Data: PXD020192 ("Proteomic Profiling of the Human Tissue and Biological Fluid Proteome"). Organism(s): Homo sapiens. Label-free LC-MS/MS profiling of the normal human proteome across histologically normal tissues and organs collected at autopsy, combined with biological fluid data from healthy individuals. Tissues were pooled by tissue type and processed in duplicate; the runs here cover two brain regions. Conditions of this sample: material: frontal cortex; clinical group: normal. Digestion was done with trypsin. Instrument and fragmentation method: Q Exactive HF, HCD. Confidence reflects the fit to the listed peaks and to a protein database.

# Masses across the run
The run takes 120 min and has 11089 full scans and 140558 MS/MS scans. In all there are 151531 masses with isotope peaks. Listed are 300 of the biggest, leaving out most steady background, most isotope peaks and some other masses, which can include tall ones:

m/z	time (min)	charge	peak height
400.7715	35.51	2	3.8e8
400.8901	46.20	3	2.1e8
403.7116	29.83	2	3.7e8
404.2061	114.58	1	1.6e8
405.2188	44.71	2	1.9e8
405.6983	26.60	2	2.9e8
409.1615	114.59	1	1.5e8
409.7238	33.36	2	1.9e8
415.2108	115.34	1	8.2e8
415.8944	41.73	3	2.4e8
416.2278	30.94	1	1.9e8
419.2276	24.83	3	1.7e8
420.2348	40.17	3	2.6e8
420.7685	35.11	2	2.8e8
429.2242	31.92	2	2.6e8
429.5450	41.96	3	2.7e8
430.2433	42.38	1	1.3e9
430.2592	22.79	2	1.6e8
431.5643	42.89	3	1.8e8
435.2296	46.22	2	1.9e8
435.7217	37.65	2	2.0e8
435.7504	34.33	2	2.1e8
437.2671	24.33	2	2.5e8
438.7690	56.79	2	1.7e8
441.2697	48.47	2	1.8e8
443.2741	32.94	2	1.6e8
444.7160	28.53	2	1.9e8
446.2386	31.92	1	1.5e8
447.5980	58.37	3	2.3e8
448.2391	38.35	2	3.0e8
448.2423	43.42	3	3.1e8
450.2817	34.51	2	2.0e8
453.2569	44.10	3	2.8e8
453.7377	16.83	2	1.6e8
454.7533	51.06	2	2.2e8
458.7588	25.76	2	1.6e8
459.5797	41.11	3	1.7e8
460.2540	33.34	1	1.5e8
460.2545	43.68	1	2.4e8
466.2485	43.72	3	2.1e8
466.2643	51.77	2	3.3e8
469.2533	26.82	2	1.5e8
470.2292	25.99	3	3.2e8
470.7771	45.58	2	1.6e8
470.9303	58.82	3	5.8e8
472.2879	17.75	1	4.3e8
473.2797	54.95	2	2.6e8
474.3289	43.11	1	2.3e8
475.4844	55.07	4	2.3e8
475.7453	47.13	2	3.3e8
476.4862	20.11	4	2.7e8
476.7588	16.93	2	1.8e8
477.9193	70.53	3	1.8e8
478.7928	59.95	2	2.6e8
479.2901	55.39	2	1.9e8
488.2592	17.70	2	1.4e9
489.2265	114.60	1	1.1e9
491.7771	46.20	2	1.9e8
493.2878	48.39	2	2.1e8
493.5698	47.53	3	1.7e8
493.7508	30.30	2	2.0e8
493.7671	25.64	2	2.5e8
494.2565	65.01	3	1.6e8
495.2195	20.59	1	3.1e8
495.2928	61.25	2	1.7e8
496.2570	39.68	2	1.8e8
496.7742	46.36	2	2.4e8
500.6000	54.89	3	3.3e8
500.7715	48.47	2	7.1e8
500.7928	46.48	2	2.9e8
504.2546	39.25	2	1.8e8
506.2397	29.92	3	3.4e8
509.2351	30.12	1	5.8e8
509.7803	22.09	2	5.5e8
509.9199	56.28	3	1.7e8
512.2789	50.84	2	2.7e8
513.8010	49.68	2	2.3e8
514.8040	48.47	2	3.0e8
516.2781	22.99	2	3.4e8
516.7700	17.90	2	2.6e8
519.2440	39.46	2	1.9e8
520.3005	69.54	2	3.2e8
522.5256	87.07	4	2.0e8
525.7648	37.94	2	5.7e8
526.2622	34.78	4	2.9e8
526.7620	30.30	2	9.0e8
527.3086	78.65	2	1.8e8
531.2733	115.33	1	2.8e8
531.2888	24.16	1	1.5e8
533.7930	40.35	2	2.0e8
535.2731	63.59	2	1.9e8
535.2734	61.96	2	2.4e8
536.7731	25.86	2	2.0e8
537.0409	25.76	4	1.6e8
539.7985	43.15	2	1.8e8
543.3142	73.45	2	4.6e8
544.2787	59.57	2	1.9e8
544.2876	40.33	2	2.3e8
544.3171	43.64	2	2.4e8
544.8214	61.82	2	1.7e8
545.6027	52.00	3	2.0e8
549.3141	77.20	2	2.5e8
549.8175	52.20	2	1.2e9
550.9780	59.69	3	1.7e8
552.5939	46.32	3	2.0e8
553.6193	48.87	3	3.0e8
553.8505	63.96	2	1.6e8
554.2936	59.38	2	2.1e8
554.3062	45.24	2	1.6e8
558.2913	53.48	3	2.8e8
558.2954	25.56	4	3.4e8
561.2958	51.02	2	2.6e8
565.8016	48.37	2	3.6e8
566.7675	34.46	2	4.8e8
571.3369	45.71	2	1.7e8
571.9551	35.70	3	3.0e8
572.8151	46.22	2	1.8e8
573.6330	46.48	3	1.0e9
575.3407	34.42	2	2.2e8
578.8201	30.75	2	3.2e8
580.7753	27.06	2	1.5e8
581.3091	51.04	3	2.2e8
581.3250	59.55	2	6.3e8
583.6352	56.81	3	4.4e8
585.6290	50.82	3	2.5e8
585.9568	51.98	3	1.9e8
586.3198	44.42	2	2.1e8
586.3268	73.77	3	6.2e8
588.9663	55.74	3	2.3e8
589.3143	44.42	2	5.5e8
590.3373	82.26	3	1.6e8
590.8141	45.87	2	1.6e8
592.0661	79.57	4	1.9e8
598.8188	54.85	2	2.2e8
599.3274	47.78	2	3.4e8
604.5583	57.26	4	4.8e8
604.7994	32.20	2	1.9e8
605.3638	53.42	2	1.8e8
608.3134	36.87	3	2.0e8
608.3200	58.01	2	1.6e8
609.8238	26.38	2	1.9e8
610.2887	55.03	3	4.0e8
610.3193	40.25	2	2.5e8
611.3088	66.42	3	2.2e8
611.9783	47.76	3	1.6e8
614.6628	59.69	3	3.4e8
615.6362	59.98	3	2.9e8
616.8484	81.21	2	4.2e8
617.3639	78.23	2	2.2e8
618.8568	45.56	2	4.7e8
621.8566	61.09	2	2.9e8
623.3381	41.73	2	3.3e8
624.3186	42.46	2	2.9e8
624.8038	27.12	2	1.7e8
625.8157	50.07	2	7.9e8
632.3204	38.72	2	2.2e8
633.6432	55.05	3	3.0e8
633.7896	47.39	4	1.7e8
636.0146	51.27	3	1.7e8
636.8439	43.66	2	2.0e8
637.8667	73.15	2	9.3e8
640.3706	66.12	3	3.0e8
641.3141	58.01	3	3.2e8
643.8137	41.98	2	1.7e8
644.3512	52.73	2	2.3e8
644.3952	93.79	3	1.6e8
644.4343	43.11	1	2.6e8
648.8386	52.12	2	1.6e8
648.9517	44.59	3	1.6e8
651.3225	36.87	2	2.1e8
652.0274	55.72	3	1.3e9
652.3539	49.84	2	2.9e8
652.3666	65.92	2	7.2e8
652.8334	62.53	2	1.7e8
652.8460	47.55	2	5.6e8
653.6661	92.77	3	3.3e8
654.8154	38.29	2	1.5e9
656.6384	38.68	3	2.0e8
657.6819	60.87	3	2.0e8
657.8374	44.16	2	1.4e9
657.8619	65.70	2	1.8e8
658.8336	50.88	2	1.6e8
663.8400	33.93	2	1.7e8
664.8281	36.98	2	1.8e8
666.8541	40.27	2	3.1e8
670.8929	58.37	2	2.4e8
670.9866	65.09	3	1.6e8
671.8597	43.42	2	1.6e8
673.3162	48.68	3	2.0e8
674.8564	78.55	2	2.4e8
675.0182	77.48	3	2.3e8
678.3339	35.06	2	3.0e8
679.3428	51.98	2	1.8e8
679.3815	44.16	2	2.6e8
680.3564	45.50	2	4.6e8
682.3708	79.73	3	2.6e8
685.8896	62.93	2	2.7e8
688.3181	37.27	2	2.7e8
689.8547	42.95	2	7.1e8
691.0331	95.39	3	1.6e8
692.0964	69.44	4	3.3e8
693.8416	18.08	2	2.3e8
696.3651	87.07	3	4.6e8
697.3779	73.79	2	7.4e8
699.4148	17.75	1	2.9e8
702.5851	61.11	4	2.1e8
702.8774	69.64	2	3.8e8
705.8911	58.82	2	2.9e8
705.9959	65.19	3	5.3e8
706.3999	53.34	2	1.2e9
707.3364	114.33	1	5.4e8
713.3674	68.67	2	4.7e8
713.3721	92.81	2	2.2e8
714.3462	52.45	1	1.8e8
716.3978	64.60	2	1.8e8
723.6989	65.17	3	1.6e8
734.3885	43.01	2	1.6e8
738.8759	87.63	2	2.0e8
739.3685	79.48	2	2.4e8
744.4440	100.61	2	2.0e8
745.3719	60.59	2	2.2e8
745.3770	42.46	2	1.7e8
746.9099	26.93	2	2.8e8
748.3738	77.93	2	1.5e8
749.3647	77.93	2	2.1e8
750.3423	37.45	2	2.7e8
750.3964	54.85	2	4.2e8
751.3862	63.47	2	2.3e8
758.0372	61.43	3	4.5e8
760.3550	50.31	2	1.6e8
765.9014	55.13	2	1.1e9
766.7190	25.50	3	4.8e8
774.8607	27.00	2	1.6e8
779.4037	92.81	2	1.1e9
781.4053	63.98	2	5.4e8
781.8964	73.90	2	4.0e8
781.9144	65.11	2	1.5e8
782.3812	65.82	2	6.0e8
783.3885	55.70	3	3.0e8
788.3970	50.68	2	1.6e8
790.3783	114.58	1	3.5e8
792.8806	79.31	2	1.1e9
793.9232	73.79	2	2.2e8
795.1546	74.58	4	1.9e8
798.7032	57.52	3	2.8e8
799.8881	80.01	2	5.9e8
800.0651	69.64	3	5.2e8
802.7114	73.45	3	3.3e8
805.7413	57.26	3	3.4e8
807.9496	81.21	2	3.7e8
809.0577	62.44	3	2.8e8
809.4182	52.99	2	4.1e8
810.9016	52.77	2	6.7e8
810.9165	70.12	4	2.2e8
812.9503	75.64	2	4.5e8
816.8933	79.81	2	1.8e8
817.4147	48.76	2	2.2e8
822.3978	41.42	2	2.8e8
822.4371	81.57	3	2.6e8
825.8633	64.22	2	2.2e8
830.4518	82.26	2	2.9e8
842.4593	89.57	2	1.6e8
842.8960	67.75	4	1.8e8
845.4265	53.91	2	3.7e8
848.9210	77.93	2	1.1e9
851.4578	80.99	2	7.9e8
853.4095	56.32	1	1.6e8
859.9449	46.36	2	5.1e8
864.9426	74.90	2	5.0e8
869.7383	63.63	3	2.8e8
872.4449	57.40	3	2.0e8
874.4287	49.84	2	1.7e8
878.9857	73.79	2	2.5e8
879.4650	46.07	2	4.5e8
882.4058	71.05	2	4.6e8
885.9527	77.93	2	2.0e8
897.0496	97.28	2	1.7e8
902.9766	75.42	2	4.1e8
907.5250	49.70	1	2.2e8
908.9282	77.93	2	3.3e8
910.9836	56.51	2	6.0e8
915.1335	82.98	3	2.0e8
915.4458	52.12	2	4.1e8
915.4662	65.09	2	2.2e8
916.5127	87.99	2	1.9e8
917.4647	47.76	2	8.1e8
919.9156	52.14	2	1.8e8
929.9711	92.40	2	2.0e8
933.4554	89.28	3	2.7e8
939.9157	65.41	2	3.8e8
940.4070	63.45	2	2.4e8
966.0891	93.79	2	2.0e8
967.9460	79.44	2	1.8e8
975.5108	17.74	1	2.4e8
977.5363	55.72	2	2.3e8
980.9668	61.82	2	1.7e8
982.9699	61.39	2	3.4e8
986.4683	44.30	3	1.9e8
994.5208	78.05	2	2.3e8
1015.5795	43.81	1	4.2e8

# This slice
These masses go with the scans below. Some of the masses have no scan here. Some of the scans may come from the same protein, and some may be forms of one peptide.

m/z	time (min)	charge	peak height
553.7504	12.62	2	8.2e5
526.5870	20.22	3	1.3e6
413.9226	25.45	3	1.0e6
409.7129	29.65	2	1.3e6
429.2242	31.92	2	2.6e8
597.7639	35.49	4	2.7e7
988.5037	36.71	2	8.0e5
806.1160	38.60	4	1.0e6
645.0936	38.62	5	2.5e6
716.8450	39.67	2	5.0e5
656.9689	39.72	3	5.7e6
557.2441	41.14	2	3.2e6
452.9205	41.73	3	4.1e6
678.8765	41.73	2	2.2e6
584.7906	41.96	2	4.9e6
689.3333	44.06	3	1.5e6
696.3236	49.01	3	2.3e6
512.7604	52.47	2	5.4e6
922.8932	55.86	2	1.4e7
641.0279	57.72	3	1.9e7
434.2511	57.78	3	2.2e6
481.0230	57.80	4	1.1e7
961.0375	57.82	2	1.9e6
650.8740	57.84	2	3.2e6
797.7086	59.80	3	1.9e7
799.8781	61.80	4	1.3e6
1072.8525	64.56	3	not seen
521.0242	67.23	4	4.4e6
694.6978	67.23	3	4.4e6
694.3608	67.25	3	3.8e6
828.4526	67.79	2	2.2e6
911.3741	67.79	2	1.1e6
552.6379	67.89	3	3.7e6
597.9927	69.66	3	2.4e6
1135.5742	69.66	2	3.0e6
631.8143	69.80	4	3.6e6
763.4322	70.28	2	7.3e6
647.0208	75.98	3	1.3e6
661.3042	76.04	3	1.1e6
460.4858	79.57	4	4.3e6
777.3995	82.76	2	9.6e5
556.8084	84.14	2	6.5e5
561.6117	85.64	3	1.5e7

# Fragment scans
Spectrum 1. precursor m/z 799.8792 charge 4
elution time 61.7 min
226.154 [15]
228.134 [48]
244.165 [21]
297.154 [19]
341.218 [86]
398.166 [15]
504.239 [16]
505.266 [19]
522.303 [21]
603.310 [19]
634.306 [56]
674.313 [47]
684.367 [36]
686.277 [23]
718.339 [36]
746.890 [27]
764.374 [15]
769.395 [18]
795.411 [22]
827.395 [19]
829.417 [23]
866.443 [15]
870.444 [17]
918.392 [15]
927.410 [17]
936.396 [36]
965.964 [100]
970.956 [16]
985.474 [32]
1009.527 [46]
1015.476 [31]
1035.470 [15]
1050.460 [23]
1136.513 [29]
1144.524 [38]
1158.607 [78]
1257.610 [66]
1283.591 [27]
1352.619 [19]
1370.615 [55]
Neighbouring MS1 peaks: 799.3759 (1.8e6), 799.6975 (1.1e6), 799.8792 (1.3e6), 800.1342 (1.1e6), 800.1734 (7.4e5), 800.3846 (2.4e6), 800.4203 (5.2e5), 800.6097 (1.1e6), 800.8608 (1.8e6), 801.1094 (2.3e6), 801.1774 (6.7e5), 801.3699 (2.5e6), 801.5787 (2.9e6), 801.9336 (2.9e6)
Best hit: unassigned
Part of the spectrum fits: FRLEAPDADELPKGEFDPGQDTYQHPPK (4+), giving 244.17: y2; 341.22: y3; 769.40: y6; 829.42: b7; 870.44: y7; 985.47: y8; 1144.52: b10; 1257.61: b11

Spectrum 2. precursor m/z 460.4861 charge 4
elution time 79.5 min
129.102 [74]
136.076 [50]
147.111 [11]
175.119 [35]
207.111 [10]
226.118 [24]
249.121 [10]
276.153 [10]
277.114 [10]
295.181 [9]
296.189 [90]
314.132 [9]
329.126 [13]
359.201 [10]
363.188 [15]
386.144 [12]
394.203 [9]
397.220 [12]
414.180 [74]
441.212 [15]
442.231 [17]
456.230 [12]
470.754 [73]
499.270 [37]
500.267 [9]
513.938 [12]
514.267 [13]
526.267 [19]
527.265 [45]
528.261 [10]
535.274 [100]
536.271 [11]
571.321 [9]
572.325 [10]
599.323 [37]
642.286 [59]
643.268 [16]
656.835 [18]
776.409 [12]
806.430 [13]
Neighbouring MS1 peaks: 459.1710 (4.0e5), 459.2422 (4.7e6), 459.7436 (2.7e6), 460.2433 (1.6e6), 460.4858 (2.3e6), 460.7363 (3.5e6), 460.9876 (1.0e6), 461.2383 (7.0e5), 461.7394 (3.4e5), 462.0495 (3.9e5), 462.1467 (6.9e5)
Best hit: unknown

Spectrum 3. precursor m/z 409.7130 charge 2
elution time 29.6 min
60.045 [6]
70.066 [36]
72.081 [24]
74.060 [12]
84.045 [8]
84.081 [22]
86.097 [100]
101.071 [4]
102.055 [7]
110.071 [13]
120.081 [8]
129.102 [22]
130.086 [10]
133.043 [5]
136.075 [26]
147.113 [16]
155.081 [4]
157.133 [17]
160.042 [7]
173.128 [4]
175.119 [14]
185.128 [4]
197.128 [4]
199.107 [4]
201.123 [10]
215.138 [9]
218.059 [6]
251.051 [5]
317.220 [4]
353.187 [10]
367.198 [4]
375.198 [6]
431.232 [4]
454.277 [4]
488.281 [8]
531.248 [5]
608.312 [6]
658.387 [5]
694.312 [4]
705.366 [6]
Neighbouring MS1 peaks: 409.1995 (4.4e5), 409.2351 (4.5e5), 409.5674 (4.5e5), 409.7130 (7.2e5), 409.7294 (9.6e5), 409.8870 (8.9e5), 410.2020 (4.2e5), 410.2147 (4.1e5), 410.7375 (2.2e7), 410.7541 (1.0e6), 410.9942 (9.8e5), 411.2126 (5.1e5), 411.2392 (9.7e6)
Best hit: C[+57.0215]GLLAER
Confidence: moderate
Annotation: 84.05: imm E-H2O; 86.10: imm L/I; 102.06: imm E; 133.04: a1; 175.12: y1; 218.06: b2; 375.20: y3; 488.28: y4; 658.39: y6

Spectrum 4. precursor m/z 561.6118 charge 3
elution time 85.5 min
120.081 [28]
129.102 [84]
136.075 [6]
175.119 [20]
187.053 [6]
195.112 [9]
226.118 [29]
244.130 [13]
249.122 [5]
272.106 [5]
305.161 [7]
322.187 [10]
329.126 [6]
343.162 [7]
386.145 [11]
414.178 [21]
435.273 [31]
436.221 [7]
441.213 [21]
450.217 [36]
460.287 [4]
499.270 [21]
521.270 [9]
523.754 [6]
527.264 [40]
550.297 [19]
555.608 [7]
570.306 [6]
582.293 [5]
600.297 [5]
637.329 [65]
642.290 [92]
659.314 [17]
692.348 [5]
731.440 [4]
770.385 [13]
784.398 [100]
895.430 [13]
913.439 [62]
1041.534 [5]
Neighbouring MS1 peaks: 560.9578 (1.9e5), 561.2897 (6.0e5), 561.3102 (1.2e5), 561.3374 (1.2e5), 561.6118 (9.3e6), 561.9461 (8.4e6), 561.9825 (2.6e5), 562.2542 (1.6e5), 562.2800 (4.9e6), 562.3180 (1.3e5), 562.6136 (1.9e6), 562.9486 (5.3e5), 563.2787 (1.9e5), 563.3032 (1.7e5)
Best hit: unknown

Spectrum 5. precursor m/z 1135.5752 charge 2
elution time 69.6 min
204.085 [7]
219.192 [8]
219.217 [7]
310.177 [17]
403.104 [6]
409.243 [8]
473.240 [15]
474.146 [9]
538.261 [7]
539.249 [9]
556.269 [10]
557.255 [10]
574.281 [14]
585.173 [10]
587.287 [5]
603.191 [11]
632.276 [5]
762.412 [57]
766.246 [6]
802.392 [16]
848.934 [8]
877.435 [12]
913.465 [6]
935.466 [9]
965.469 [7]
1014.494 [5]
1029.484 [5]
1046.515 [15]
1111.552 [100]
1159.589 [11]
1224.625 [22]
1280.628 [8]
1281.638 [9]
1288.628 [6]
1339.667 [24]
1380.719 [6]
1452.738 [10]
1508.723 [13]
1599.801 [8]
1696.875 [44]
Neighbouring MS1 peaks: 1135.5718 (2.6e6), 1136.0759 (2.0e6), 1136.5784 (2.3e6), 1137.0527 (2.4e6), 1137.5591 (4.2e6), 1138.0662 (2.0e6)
Best hit: IGSTTNPFLDIPHDPNAAVYK
Confidence: very high
Annotation: 310.18: y2; 409.24: y3; 473.24: internal-PFLD; 556.27: b6-H2O; 557.26: b6-NH3; 574.28: b6; 632.28: internal-PHDPNA; 762.41: y7; 848.93: y15^2+; 877.44: y8; 913.47: b9-H2O; 1014.49: y9; 1029.48: b10-NH3; 1046.52: b10; 1111.55: y10; 1159.59: b11; 1224.63: y11; 1339.67: y12; 1452.74: y13; 1508.72: b14; 1599.80: y14; 1696.88: y15

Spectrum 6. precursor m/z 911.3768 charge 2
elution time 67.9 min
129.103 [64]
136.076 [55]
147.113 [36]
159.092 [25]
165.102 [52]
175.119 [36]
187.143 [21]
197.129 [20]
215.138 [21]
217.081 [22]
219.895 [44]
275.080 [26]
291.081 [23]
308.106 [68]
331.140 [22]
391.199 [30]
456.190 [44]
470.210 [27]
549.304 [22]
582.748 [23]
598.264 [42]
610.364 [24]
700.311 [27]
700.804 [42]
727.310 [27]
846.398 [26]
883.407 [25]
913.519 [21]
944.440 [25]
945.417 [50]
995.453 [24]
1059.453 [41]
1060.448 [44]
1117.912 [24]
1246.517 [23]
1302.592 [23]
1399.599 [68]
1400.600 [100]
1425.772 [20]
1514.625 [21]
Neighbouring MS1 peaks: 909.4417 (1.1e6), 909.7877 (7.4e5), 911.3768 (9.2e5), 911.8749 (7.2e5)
Best hit: FC[+57.0215]NPGWDAFQ[+0.9840]GAC[+57.0215]YK
Confidence: very high
Annotation: 129.10: y1-H2O; 136.08: imm Y; 147.11: y1; 159.09: imm W; 275.08: internal-C[+57.0215]N; 308.11: b2; 456.19: internal-PGWD; 470.21: y3; 598.26: y5; 700.80: y12^2+; 727.31: y6; 945.42: y8; 1060.45: y9; 1246.52: y10; 1400.60: y12; 1514.63: y13

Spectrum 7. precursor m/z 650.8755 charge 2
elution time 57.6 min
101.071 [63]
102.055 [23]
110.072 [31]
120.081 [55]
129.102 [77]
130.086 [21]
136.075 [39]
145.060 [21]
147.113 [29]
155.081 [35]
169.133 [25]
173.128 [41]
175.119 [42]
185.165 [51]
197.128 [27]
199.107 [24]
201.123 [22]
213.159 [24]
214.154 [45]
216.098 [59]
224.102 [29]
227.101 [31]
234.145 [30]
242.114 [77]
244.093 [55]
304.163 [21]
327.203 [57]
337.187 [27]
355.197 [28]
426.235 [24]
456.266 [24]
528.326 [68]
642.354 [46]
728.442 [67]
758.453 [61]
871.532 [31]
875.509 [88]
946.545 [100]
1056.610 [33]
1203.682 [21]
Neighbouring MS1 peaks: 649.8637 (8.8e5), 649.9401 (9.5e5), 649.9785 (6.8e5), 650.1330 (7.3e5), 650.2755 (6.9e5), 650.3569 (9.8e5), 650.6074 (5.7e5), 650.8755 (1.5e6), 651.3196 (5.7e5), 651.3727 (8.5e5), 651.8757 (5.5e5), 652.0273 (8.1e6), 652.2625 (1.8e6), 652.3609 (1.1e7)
Best hit: PGSIAFSLPQRK
Confidence: very high
Annotation: 101.07: imm Q; 120.08: imm F; 129.10: y1-H2O; 130.09: y1-NH3; 145.06: internal-GS; 147.11: y1; 155.08: b2; 173.13: internal-SI-CO; 201.12: internal-SI; 224.10: b3-H2O; 242.11: b3; 327.20: a4; 337.19: b4-H2O; 355.20: b4; 426.24: b5; 528.33: y4; 642.35: parent-NH3^2+; 728.44: y6; 875.51: y7; 946.55: y8; 1203.68: y11

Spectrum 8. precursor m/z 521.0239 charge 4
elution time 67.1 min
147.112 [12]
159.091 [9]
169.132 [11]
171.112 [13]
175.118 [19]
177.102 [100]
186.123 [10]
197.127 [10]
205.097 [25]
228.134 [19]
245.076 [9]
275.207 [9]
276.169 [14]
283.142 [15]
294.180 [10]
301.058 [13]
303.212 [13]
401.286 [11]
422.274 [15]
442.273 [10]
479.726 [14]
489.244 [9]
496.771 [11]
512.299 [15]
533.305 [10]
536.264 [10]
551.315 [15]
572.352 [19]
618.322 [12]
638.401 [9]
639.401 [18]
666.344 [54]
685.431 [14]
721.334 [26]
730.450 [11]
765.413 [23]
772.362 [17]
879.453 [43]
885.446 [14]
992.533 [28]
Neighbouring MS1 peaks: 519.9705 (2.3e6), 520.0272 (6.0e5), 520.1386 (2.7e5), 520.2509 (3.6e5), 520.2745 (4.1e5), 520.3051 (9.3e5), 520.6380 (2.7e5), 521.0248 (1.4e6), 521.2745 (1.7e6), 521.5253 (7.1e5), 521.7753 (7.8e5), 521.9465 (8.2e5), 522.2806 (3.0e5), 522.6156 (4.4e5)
Best hit: GFLKDC[+57.0215]PTGILNVDEFKK
Confidence: very high
Annotation: 147.11: y1; 171.11: internal-GI; 177.10: a2; 205.10: b2; 228.13: internal-LN; 245.08: internal-DE; 275.21: y2; 276.17: internal-FK; 422.27: y3; 479.73: b9-H2O^2+; 496.77: y8^2+; 533.31: y4-H2O; 536.26: b10-H2O^2+; 551.32: y4; 666.34: y5; 721.33: b6; 765.41: y6; 879.45: y7; 992.53: y8

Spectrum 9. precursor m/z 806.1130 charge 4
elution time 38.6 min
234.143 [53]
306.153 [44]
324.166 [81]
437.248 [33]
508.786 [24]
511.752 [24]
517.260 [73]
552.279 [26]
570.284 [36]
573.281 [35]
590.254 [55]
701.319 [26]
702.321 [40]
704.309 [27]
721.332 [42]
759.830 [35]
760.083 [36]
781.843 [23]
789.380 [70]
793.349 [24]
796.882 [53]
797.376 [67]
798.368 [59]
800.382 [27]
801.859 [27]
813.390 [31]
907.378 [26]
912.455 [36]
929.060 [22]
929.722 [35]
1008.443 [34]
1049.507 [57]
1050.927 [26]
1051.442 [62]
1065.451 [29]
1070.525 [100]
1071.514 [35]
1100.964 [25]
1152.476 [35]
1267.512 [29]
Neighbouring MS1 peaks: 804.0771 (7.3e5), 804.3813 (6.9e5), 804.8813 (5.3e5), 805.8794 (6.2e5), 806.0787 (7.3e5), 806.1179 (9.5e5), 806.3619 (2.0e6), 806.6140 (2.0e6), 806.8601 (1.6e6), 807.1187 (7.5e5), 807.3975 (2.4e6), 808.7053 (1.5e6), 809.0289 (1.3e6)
Best hit: VSHITFAHEVGHNFGSPHDSGTEC[+57.0215]TPGESK
Confidence: high
Annotation: 234.14: y2; 306.15: b3-H2O; 324.17: b3; 437.25: b4; 511.75: b9^2+; 517.26: y5; 552.28: b10-H2O^2+; 801.86: parent-NH3^4+; 907.38: y8; 929.06: y26^3+; 1008.44: y9; 1050.93: y20^2+; 1065.45: y10; 1152.48: y11; 1267.51: y12

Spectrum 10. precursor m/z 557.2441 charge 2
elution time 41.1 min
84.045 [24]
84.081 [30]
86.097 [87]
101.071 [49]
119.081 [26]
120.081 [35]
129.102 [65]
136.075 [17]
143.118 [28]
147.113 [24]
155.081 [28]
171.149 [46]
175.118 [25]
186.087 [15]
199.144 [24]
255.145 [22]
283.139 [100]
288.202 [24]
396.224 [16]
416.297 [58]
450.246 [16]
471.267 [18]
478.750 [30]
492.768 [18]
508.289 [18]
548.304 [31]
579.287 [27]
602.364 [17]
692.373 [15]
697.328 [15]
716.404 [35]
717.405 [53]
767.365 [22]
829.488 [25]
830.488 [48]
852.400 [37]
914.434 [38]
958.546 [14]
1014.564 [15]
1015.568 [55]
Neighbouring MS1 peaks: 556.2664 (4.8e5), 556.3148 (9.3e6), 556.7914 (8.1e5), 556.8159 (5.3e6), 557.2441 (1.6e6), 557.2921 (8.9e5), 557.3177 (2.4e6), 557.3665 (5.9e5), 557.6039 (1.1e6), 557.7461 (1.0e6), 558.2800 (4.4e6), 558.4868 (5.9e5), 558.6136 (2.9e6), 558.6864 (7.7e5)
Best hit: TC[+57.0215]C[+57.0215]LEGAFR
Confidence: very high
Annotation: 84.05: imm E-H2O; 86.10: imm L/I; 120.08: imm F; 175.12: y1; 450.25: y4; 579.29: y5; 692.37: y6; 852.40: y7

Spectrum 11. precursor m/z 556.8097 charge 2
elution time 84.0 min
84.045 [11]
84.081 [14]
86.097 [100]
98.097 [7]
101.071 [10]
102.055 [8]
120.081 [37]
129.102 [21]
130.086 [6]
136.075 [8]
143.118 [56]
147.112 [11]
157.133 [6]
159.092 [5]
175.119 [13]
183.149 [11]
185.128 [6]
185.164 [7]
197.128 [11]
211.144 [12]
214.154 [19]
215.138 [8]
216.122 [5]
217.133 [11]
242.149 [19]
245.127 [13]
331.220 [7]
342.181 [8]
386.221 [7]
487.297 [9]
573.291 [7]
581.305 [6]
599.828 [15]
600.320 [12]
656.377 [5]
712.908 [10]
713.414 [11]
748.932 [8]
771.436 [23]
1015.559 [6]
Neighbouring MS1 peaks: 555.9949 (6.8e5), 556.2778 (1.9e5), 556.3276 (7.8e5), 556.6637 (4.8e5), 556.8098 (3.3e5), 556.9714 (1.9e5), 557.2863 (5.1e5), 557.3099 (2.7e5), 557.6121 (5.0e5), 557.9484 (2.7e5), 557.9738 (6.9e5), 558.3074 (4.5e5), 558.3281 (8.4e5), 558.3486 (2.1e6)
Best hit: PPFPAAIGSQK
Confidence: low
Annotation: 84.05: imm Q-NH3; 84.08: imm K-NH3; 86.10: imm L/I; 101.07: imm Q; 120.08: imm F; 129.10: y1-H2O; 130.09: y1-NH3; 147.11: y1; 242.15: internal-AIG; 342.18: b3; 386.22: y8^2+; 581.31: b6; 656.38: y7-H2O; 771.44: y8; 1015.56: y10

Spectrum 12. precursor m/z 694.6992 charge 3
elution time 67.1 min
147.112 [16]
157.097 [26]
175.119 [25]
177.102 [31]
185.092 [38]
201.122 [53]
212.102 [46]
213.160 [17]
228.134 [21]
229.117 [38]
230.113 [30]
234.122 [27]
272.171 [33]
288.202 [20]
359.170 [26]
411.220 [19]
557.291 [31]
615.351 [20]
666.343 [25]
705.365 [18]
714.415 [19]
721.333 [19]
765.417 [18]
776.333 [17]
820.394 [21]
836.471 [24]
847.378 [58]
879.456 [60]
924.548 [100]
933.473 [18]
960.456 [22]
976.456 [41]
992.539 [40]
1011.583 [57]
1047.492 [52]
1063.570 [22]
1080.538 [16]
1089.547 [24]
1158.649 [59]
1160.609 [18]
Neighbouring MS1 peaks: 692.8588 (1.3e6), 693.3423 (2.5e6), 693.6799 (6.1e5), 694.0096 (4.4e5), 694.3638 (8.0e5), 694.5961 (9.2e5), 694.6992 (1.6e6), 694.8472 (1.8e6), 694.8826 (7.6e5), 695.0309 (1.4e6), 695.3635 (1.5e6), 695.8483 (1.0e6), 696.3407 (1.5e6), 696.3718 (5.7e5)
Best hit: GFLKDC[+57.0215]PTGILNVDEFKK selected as M+1
Confidence: high
Annotation: 147.11: y1; 177.10: a2; 666.34: y5; 721.33: b6; 765.42: y6; 879.46: y7; 976.46: b9; 992.54: y8; 1089.55: b10

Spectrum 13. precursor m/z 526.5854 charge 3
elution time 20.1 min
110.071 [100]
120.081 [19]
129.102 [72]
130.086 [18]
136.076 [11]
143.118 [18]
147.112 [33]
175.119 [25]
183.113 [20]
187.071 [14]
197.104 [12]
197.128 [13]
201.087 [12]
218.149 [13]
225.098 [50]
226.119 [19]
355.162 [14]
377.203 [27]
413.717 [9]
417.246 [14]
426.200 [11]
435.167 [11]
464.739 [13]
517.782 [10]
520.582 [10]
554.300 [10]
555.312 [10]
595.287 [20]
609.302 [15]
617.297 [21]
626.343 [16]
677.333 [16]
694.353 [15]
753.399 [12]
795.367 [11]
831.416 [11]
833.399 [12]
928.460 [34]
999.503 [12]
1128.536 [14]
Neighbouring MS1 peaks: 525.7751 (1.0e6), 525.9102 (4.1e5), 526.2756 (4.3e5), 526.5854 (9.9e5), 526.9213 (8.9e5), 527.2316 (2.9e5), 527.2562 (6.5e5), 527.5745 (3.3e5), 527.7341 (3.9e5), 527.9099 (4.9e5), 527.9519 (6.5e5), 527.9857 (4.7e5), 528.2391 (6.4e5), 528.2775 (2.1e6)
Best hit: HSPQEAPHVQYER
Confidence: very high
Annotation: 110.07: imm H; 136.08: imm Y; 175.12: y1; 197.10: a2; 201.09: internal-EA; 225.10: b2; 226.12: internal-PQ; 355.16: internal-PQE; 426.20: internal-PQEA; 464.74: y7^2+; 520.58: parent-H2O^3+; 595.29: y4; 677.33: y11^2+; 694.35: y5; 831.42: y6; 928.46: y7; 999.50: y8; 1128.54: y9

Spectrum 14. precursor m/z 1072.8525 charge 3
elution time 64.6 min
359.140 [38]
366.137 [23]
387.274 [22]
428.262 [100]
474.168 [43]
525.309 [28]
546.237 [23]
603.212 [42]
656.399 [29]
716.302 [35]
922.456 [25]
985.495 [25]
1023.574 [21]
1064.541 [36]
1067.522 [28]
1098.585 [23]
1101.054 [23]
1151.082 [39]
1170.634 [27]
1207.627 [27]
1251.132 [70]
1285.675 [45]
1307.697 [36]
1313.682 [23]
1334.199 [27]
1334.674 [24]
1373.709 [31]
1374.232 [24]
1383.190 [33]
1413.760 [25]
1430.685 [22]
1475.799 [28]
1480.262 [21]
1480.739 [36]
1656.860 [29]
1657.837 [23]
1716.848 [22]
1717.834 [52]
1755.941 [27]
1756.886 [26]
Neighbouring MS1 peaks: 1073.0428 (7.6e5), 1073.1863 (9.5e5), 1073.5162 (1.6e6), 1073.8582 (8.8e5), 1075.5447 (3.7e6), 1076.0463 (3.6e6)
Best hit: C[+57.0215]PTDELSLTNC[+57.0215]AVVNEKDFQSGQHVIVR
Confidence: very high
Annotation: 359.14: b3; 387.27: y3; 474.17: b4; 603.21: b5; 716.30: b6; 1023.57: y9; 1151.08: y20^2+; 1170.63: y10; 1207.63: y21^2+; 1251.13: y22^2+; 1285.68: y11; 1307.70: y23^2+; 1413.76: y12; 1480.26: y26^2+; 1656.86: y14; 1755.94: y15

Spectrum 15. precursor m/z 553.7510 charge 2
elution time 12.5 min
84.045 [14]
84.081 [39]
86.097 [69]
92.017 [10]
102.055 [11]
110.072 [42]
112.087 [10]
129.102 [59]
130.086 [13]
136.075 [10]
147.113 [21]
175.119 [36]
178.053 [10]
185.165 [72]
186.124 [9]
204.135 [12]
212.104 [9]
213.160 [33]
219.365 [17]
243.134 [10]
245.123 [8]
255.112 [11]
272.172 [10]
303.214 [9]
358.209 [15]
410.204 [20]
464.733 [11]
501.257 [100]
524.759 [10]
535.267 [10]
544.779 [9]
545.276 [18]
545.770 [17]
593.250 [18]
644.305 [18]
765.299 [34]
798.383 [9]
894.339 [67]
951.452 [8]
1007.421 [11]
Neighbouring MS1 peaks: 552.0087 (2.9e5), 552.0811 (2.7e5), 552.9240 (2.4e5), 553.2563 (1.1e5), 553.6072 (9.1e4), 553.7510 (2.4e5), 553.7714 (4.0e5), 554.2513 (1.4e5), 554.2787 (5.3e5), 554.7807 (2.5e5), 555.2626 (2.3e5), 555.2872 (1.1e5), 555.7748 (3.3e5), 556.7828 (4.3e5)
Best hit: VLEGDSSEDR
Confidence: very high
Annotation: 84.05: imm E-H2O; 86.10: imm L/I; 102.06: imm E; 112.09: imm R-NH3; 175.12: y1; 185.17: a2; 213.16: b2; 593.25: y5; 765.30: y7; 894.34: y8; 1007.42: y9

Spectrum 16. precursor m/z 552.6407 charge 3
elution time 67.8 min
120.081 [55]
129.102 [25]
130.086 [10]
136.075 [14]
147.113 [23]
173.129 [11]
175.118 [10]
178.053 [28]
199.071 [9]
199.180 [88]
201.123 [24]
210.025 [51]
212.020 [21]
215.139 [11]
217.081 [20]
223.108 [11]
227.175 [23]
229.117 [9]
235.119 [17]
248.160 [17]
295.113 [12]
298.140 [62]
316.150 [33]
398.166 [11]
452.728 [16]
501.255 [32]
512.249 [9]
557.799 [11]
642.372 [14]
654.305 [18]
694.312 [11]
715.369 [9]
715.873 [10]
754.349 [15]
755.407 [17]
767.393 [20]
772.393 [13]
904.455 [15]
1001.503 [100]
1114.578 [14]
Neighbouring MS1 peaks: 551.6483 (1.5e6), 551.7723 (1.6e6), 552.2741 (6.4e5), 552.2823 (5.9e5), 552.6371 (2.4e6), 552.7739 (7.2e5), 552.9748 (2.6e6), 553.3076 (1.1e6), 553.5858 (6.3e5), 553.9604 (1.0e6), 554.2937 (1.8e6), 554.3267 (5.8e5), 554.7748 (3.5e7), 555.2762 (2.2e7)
Best hit: LLDTVLPHLYNETK
Confidence: very high
Annotation: 129.10: y1-H2O; 130.09: y1-NH3; 136.08: imm Y; 147.11: y1; 173.13: internal-TV-CO; 199.07: internal-DT-H2O; 199.18: a2; 201.12: internal-TV; 217.08: internal-DT; 227.18: b2; 229.12: internal-LD; 235.12: internal-PH; 248.16: y2; 298.14: internal-DTV-H2O; 316.15: internal-DTV; 452.73: y7^2+; 501.26: y8^2+; 557.80: y9^2+; 654.31: y5; 715.37: y12^2+; 715.87: y12^2+ isotope; 754.35: internal-PHLYNE; 755.41: b13^2+; 767.39: y6; 904.46: y7; 1001.50: y8; 1114.58: y9

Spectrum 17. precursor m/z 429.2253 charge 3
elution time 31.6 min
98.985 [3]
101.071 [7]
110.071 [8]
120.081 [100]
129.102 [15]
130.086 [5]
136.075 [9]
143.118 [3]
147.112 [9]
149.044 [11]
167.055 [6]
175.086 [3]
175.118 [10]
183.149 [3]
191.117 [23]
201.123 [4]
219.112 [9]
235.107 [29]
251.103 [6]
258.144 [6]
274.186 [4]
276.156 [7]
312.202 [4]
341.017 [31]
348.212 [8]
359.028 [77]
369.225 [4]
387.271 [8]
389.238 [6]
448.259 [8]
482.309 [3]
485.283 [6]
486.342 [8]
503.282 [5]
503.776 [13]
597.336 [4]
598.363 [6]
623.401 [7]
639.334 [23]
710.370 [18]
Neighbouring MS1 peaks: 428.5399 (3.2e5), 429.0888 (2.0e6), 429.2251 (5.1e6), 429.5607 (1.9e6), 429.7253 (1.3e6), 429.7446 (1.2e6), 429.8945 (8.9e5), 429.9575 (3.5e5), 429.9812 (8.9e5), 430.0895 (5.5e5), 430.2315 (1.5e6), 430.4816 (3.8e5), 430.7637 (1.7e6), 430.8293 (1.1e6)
Best hit: DFQSGQHVIVR
Confidence: very high
Annotation: 101.07: imm Q; 110.07: imm H; 120.08: imm F; 175.12: y1; 235.11: a2; 274.19: y2; 312.20: y5^2+; 387.27: y3; 448.26: y8^2+; 486.34: y4; 503.28: y9-H2O^2+; 503.78: y9-NH3^2+; 623.40: y5

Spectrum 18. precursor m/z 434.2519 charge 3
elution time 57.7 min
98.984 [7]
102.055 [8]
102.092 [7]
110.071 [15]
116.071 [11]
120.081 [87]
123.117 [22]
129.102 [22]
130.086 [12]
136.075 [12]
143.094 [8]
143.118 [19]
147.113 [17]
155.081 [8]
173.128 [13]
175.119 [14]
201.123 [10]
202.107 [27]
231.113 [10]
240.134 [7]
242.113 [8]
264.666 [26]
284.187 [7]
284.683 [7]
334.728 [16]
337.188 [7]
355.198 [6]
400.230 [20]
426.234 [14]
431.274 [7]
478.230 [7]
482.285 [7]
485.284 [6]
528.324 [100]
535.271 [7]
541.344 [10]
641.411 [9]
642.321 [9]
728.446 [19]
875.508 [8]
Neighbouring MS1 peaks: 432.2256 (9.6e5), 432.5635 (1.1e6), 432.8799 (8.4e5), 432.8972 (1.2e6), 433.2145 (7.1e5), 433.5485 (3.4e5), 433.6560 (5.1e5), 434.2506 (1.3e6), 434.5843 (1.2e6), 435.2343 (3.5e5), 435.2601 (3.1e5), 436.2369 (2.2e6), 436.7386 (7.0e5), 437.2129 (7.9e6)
The same neutral mass as scan 7, at another charge and at about the same time. Recurring here: that scan's b2, b3, b4, b5, y1, y4, y6 and y7.
Best hit: PGSIAFSLPQRK
Confidence: very high
Annotation: 120.08: imm F; 129.10: y1-H2O; 130.09: y1-NH3; 147.11: y1; 155.08: b2; 173.13: internal-SI-CO; 201.12: internal-SI; 242.11: b3; 264.67: y4^2+; 337.19: b4-H2O; 355.20: b4; 426.23: b5; 431.27: y3; 528.32: y4; 641.41: y5; 642.32: b7-H2O; 728.45: y6; 875.51: y7

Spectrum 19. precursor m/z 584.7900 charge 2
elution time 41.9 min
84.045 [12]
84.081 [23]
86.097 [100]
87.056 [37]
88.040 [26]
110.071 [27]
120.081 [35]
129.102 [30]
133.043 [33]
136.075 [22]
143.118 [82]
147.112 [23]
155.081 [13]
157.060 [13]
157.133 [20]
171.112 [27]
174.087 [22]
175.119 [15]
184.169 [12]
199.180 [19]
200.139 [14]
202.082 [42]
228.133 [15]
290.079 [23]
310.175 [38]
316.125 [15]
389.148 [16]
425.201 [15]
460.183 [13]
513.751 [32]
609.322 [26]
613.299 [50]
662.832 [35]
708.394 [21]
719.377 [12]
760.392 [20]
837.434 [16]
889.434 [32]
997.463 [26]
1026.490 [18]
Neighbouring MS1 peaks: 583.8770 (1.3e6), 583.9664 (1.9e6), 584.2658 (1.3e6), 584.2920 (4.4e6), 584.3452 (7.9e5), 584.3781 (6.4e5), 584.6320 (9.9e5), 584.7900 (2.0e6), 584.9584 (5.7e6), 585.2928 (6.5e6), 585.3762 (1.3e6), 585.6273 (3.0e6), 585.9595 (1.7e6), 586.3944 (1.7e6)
Best hit: AAHEELQQSR
Confidence: moderate
Annotation: 84.05: imm E-H2O; 86.10: imm L/I; 110.07: imm H; 175.12: y1; 513.75: y8^2+; 760.39: y6; 889.43: y7; 1026.49: y8

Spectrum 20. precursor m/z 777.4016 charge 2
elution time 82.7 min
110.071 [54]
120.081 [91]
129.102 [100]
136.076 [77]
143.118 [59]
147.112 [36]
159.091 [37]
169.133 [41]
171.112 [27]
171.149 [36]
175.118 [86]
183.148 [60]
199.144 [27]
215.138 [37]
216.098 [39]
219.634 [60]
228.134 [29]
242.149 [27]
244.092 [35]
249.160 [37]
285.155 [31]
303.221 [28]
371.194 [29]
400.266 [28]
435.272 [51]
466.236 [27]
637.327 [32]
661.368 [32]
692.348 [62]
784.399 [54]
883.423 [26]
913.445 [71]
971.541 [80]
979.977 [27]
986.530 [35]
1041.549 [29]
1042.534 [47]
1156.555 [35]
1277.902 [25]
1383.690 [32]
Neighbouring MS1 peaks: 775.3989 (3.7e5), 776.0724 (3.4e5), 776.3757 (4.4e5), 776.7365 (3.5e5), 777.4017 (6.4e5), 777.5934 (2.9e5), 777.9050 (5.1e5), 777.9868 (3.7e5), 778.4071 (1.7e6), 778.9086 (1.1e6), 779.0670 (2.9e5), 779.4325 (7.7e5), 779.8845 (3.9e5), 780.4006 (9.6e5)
Best hit: GIGGLDKEFSDIFR
Confidence: very high
Annotation: 120.08: imm F; 143.12: a2; 171.11: b2; 175.12: y1; 228.13: b3; 285.16: b4; 435.27: y3; 637.33: y5; 692.35: y12^2+; 784.40: y6; 913.45: y7; 1041.55: y8; 1156.56: y9; 1383.69: y12

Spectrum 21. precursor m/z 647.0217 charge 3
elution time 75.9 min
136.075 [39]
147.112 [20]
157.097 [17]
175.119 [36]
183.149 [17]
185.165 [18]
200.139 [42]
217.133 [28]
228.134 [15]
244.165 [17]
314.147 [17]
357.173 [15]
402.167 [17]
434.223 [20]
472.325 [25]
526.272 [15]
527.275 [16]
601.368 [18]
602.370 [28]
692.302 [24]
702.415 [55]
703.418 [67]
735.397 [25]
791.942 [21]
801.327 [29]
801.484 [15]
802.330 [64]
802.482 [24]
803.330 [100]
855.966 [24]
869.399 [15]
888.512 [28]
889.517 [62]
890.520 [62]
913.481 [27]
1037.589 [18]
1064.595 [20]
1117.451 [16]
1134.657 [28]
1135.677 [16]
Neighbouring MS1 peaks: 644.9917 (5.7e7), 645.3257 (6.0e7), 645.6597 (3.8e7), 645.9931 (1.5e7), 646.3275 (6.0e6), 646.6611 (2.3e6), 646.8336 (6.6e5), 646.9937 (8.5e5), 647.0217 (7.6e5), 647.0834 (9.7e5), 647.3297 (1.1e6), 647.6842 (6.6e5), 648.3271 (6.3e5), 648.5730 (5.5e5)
Best hit: IDQLIRPINALDELC[+57.0215]R
Confidence: high
Annotation: 175.12: y1; 357.17: b3; 692.30: y5; 735.40: y12^2+; 791.94: y13^2+; 855.97: y14^2+; 913.48: y15^2+; 1134.66: b10

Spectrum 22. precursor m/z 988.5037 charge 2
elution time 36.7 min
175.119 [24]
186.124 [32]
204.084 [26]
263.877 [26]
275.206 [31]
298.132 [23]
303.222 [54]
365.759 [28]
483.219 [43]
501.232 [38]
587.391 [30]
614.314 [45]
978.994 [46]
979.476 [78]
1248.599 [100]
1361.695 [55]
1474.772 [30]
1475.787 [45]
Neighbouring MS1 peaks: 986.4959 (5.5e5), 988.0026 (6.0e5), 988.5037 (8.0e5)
Best hit: EGGKELLSNDESEAAGLKK selected as M+1
Confidence: high
Annotation: 186.12: internal-GK; 275.21: y2; 483.22: b5-H2O; 501.23: b5; 587.39: y6; 614.31: b6; 978.99: parent-H2O^2+; 979.48: parent-NH3^2+; 1248.60: y12; 1361.70: y13; 1474.77: y14; 1475.79: y14 isotope

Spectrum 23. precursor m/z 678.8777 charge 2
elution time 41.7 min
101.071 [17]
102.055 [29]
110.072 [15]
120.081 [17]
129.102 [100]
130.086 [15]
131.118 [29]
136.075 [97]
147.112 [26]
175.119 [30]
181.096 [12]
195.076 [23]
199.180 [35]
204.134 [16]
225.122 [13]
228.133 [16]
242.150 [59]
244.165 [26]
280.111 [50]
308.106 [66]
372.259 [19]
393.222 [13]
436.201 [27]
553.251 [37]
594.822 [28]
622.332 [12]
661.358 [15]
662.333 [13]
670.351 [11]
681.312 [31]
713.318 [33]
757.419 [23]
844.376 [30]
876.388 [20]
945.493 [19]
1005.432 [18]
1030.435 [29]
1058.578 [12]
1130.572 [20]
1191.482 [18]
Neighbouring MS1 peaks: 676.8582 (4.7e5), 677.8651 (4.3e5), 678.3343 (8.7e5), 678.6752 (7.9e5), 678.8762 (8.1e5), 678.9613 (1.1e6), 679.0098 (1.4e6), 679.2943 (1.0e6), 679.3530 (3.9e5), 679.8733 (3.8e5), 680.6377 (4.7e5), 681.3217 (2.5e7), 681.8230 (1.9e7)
Best hit: LGAGIDGVEEIKR
Confidence: high
Annotation: 102.06: imm E; 175.12: y1; 242.15: b3; 622.33: y12^2+; 945.49: y8; 1058.58: y9
Probably co-isolated: SGGRPEEYEGEYQC[+57.0215]FAR (3+), giving 393.22: y3; 553.25: y4; 681.31: y5; 713.32: b7; 844.38: y6; 1030.44: y8; 1191.48: b11

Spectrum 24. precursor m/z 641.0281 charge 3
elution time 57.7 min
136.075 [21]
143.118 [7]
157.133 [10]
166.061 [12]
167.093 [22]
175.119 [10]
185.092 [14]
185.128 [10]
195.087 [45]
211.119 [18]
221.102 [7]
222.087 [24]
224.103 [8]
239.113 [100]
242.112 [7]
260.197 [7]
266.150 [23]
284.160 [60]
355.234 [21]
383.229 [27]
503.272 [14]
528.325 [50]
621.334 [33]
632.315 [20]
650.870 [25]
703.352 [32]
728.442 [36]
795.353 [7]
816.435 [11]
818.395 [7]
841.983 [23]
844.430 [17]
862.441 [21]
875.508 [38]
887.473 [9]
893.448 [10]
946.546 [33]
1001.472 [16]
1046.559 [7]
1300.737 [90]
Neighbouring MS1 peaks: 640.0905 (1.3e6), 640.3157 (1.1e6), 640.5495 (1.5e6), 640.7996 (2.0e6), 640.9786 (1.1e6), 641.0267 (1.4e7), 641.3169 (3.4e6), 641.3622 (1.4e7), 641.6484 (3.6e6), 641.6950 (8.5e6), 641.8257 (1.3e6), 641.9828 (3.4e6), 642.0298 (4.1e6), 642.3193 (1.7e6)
Against scan 7, the neutral mass is about 620.33 Da heavier. Shared peaks include scan 7's y4, y6, y7 and y8. Moved by the same mass: that scan's b3 to 862.44 (b9 here), b5 to 1046.56 (b11 here).
Best hit: THPSVVPGSIAFSLPQRK
Confidence: high
Annotation: 157.13: internal-IA-CO; 185.09: internal-PS; 185.13: internal-IA; 211.12: a2; 221.10: b2-H2O; 224.10: internal-PGS-H2O; 239.11: b2; 242.11: internal-PGS; 266.15: internal-PSV-H2O; 284.16: internal-PSV; 383.23: internal-PSVV; 528.33: y4; 621.33: b6; 650.87: y12^2+; 728.44: y6; 841.98: y16^2+; 844.43: b9-H2O; 862.44: b9; 875.51: y7; 946.55: y8; 1046.56: b11; 1300.74: y12

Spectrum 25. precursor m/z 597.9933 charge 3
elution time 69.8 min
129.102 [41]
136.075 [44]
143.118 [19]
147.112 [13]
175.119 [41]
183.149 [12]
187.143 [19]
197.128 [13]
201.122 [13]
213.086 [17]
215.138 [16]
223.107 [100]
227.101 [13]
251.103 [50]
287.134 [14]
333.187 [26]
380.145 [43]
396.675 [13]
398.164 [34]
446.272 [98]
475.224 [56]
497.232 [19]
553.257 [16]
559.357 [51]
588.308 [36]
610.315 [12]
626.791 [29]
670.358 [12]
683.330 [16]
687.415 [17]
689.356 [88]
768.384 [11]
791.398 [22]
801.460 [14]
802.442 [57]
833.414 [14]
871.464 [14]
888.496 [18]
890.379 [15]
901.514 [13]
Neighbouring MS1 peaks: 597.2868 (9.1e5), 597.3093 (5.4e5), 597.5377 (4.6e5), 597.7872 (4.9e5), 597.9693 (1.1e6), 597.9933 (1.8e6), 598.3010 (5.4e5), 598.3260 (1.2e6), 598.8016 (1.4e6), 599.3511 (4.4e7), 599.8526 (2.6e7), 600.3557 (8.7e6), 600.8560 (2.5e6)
Best hit: FKGTVEELSNQILSAR
Confidence: very high
Annotation: 175.12: y1; 333.19: b3; 446.27: y4; 559.36: y5; 687.42: y6; 791.40: b7; 801.46: y7; 871.46: y8-NH3; 888.50: y8

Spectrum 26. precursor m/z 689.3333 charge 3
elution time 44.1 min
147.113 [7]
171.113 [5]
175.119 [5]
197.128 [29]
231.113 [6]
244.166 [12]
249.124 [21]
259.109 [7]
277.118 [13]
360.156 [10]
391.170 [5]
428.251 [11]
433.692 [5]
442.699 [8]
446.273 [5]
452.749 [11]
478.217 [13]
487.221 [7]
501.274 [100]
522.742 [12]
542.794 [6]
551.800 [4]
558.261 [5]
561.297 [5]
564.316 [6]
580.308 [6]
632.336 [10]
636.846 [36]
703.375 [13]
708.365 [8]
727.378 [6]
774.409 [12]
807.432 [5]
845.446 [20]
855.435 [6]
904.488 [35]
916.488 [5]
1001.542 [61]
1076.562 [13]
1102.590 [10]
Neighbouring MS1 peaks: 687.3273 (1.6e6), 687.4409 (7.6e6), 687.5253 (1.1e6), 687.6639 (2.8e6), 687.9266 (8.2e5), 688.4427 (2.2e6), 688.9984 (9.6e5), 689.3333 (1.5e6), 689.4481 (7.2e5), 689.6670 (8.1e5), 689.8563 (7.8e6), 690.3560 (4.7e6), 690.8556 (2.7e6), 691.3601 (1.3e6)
Best hit: EGPPRGNH[+57.0215]AAFQADVSEAR
Confidence: very low
Also possible: [+57.0215]-EGPPRGNHAAFQADVSEAR [very low]
Annotation for the first candidate: 175.12: y1; 522.74: b10^2+; 561.30: y5

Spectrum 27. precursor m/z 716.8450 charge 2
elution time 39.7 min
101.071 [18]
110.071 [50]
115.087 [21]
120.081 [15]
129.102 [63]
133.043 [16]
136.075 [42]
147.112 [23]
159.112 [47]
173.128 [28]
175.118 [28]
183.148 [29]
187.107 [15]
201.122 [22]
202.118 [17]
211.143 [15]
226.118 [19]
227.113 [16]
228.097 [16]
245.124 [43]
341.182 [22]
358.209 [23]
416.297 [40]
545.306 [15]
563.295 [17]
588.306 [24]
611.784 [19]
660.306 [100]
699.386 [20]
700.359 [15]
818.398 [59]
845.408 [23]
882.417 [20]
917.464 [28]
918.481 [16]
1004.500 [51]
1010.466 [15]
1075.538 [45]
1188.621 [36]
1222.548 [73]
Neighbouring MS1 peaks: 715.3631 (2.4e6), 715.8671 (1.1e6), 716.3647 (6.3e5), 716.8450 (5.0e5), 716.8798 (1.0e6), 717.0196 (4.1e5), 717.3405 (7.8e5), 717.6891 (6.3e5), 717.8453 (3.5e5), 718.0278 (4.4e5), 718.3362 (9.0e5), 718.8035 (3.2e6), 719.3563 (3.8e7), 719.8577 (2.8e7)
Best hit: LPPDQAEYC[+57.0215]IAR
Confidence: moderate
Annotation: 101.07: imm Q; 133.04: imm C(cam); 136.08: imm Y; 175.12: y1; 183.15: a2; 211.14: b2; 611.78: y10^2+; 660.31: y11^2+; 882.42: y7; 1010.47: y8; 1222.55: y10

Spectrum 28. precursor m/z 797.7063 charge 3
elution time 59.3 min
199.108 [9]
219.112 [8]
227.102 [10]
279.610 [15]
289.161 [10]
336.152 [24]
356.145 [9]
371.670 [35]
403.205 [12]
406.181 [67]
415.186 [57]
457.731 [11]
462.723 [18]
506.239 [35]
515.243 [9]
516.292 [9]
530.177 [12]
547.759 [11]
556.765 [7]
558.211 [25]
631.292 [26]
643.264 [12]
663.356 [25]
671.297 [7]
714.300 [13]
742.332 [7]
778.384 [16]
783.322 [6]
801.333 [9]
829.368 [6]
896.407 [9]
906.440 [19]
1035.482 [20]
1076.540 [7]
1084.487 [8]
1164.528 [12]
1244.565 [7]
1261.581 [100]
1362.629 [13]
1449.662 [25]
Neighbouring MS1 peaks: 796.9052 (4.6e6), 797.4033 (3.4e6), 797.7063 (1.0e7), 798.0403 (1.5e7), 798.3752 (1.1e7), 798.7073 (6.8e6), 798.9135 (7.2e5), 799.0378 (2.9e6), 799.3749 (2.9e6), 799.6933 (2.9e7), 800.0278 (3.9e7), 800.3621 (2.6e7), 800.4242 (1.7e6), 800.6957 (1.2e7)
Best hit: unknown

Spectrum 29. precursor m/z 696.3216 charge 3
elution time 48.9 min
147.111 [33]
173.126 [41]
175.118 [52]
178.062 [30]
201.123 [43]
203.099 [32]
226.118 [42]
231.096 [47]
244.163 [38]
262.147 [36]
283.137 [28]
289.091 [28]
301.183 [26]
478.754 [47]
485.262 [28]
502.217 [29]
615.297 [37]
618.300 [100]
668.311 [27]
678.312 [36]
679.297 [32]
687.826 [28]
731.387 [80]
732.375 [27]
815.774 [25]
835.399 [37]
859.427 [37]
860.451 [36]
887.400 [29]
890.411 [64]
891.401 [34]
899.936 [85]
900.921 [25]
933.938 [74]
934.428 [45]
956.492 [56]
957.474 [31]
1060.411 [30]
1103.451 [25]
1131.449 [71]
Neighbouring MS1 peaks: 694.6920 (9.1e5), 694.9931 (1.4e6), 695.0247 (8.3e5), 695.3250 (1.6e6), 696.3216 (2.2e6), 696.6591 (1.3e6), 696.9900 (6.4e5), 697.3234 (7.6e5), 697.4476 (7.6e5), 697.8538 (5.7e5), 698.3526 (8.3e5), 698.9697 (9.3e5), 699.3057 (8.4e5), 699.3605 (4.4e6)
Best hit: C[+57.0215]QENGRWEAPQISC[+57.0215]VPR
Confidence: high
Annotation: 175.12: y1; 289.09: b2; 478.75: y8^2+; 618.30: y5; 731.39: y6; 835.40: y14^2+; 859.43: y7; 891.40: y15-NH3^2+; 899.94: y15^2+; 956.49: y8; 1060.41: b8; 1131.45: b9

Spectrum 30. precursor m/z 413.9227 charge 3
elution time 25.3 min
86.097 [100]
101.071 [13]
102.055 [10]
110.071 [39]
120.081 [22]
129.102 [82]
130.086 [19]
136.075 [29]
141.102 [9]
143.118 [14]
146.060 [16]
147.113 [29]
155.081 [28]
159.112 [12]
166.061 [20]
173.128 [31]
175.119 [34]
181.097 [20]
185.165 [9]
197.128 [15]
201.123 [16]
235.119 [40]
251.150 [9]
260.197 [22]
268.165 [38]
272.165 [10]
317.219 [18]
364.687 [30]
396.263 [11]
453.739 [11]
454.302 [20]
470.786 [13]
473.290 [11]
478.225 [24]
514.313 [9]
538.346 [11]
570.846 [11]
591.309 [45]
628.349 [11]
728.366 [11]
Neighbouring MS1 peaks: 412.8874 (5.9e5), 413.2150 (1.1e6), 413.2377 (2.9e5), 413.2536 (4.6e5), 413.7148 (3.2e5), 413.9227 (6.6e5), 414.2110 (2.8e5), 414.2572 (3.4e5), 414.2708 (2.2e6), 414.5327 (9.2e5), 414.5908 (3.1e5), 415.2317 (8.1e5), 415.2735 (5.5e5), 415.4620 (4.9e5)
Best hit: VSLALKNPNKR
Confidence: very high
Annotation: 86.10: imm L/I; 159.11: a2; 175.12: y1; 470.79: y8^2+; 514.31: y4; 570.85: y10^2+; 628.35: y5

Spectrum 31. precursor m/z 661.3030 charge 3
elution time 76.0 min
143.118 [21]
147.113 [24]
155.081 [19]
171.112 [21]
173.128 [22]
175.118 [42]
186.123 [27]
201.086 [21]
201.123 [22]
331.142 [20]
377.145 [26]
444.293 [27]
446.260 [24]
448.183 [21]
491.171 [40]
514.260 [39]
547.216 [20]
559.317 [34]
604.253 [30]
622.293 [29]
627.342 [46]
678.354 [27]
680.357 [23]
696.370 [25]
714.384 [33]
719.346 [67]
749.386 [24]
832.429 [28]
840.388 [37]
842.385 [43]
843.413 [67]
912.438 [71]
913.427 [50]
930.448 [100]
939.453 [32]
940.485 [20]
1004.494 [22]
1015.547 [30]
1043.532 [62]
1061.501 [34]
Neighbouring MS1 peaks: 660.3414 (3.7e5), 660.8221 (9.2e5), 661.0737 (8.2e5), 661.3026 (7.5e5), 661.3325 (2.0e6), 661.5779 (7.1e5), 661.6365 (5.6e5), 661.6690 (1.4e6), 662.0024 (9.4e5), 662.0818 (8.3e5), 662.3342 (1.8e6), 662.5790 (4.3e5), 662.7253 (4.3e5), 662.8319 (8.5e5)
Best hit: [+57.0215]-C[+57.0215]LC[+57.0215]LPGYGGDLC[+57.0215]DVGLR
Confidence: moderate
Annotation: 175.12: y1; 331.14: b2; 444.29: y4; 491.17: b3; 547.22: internal-PGYGGD; 559.32: y5; 604.25: b4; 719.35: y6; 832.43: y7; 1061.50: y10

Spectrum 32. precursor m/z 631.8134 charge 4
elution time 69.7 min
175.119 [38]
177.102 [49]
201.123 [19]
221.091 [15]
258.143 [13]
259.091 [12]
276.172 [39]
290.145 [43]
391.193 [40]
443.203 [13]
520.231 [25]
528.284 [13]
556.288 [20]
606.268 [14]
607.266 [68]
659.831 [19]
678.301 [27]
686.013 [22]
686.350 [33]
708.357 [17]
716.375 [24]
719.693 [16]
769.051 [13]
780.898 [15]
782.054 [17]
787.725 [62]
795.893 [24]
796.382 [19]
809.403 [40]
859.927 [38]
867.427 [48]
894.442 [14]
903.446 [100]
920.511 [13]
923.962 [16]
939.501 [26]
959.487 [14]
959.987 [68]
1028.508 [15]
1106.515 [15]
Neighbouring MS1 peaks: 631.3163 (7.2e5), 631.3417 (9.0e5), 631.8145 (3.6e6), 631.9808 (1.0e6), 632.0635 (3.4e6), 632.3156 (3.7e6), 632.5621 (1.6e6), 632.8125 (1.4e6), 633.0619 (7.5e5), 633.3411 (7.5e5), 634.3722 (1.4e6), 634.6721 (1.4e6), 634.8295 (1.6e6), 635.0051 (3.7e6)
Best hit: YGFTHLSTGELLREELASESER
Confidence: very high
Annotation: 175.12: y1; 201.12: internal-LS; 221.09: b2; 259.09: internal-EE; 391.19: y3; 443.20: internal-GFTH; 520.23: y4; 606.27: b5; 607.27: y5; 659.83: y11^2+; 678.30: y6; 686.01: y18^3+; 686.35: y18^3+ isotope; 716.38: y12^2+; 719.69: y19^3+; 780.90: y13^2+; 787.73: y21^3+; 809.40: y14^2+; 859.93: y15^2+; 867.43: b15^2+; 894.44: y16-H2O^2+; 903.45: y16^2+; 923.96: b16^2+; 959.49: b17^2+; 959.99: y17^2+; 1028.51: y18^2+

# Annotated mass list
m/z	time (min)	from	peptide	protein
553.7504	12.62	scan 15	VLEGDSSEDR	BCAN
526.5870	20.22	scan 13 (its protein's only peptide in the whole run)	HSPQEAPHVQYER	CNTFR (rests on one peptide)
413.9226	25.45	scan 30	VSLALKNPNKR	VPS26B
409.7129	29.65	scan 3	C[+57.0215]GLLAER (uncertain)	MIF, if the peptide is right
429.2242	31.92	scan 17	DFQSGQHVIVR	NSF
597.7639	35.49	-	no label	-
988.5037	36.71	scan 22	EGGKELLSNDESEAAGLKK selected as M+1	PSD3
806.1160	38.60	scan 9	VSHITFAHEVGHNFGSPHDSGTEC[+57.0215]TPGESK	ADAM10
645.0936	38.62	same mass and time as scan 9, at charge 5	VSHITFAHEVGHNFGSPHDSGTEC[+57.0215]TPGESK	ADAM10
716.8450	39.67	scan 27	LPPDQAEYC[+57.0215]IAR (uncertain)	ACTN4 (or a close relative), if the peptide is right
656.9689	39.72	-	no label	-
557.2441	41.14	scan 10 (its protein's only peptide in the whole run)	TC[+57.0215]C[+57.0215]LEGAFR	CACNG3 (rests on one peptide)
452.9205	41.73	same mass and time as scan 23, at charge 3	LGAGIDGVEEIKR	RPS6KA2
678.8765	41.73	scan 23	LGAGIDGVEEIKR	RPS6KA2
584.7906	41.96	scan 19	AAHEELQQSR (uncertain)	LMNA, if the peptide is right
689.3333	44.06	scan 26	EGPPRGNH[+57.0215]AAFQADVSEAR (only a guess)	HSD17B8, if the peptide is right
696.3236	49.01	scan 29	C[+57.0215]QENGRWEAPQISC[+57.0215]VPR	BCAN
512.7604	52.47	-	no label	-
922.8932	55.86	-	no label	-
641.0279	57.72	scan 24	THPSVVPGSIAFSLPQRK	NSF
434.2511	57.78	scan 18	PGSIAFSLPQRK	NSF
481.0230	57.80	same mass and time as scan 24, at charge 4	THPSVVPGSIAFSLPQRK	NSF
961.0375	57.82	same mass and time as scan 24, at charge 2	THPSVVPGSIAFSLPQRK	NSF
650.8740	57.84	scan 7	PGSIAFSLPQRK	NSF
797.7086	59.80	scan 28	no label	-
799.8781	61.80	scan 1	no label	-
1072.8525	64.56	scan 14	C[+57.0215]PTDELSLTNC[+57.0215]AVVNEKDFQSGQHVIVR	NSF
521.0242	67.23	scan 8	GFLKDC[+57.0215]PTGILNVDEFKK	HPCA
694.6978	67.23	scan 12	GFLKDC[+57.0215]PTGILNVDEFKK selected as M+1	HPCA
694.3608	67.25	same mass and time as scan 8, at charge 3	GFLKDC[+57.0215]PTGILNVDEFKK	HPCA
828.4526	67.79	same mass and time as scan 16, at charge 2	LLDTVLPHLYNETK	CAND1
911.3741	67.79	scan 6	FC[+57.0215]NPGWDAFQ[+0.9840]GAC[+57.0215]YK	BCAN
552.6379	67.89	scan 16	LLDTVLPHLYNETK	CAND1
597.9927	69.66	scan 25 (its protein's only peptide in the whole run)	FKGTVEELSNQILSAR	FAM81A (rests on one peptide)
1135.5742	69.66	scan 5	IGSTTNPFLDIPHDPNAAVYK	PSD3
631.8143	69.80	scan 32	YGFTHLSTGELLREELASESER	AK5
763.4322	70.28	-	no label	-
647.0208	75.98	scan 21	IDQLIRPINALDELC[+57.0215]R	PREX1
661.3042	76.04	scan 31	[+57.0215]-C[+57.0215]LC[+57.0215]LPGYGGDLC[+57.0215]DVGLR (uncertain)	BCAN, if the peptide is right
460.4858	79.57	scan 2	no label	-
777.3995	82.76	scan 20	GIGGLDKEFSDIFR	NSF
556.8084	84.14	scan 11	PPFPAAIGSQK (uncertain)	PSD3, if the peptide is right
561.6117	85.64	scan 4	no label	-

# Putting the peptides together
- Scans 5 and 22: 2 peptides of PH and SEC7 domain-containing protein 3 (PSD3, Q9NYI0). These scans cover residues 768-788 and 990-1008 of its 1048 residues. Scan 11 may belong here too.
- Scans 6, 15 and 29: 3 peptides of Brevican core protein (BCAN, Q96GW7). These scans cover residues 24-33, 687-701 and 858-874 of its 911 residues. Scan 31 may belong here too.
- Scans 7, 14, 17, 18, 20 and 24: 5 peptides of Vesicle-fusing ATPase (NSF, P46459). These scans cover residues 11-38, 51-68 and 219-232 of its 744 residues.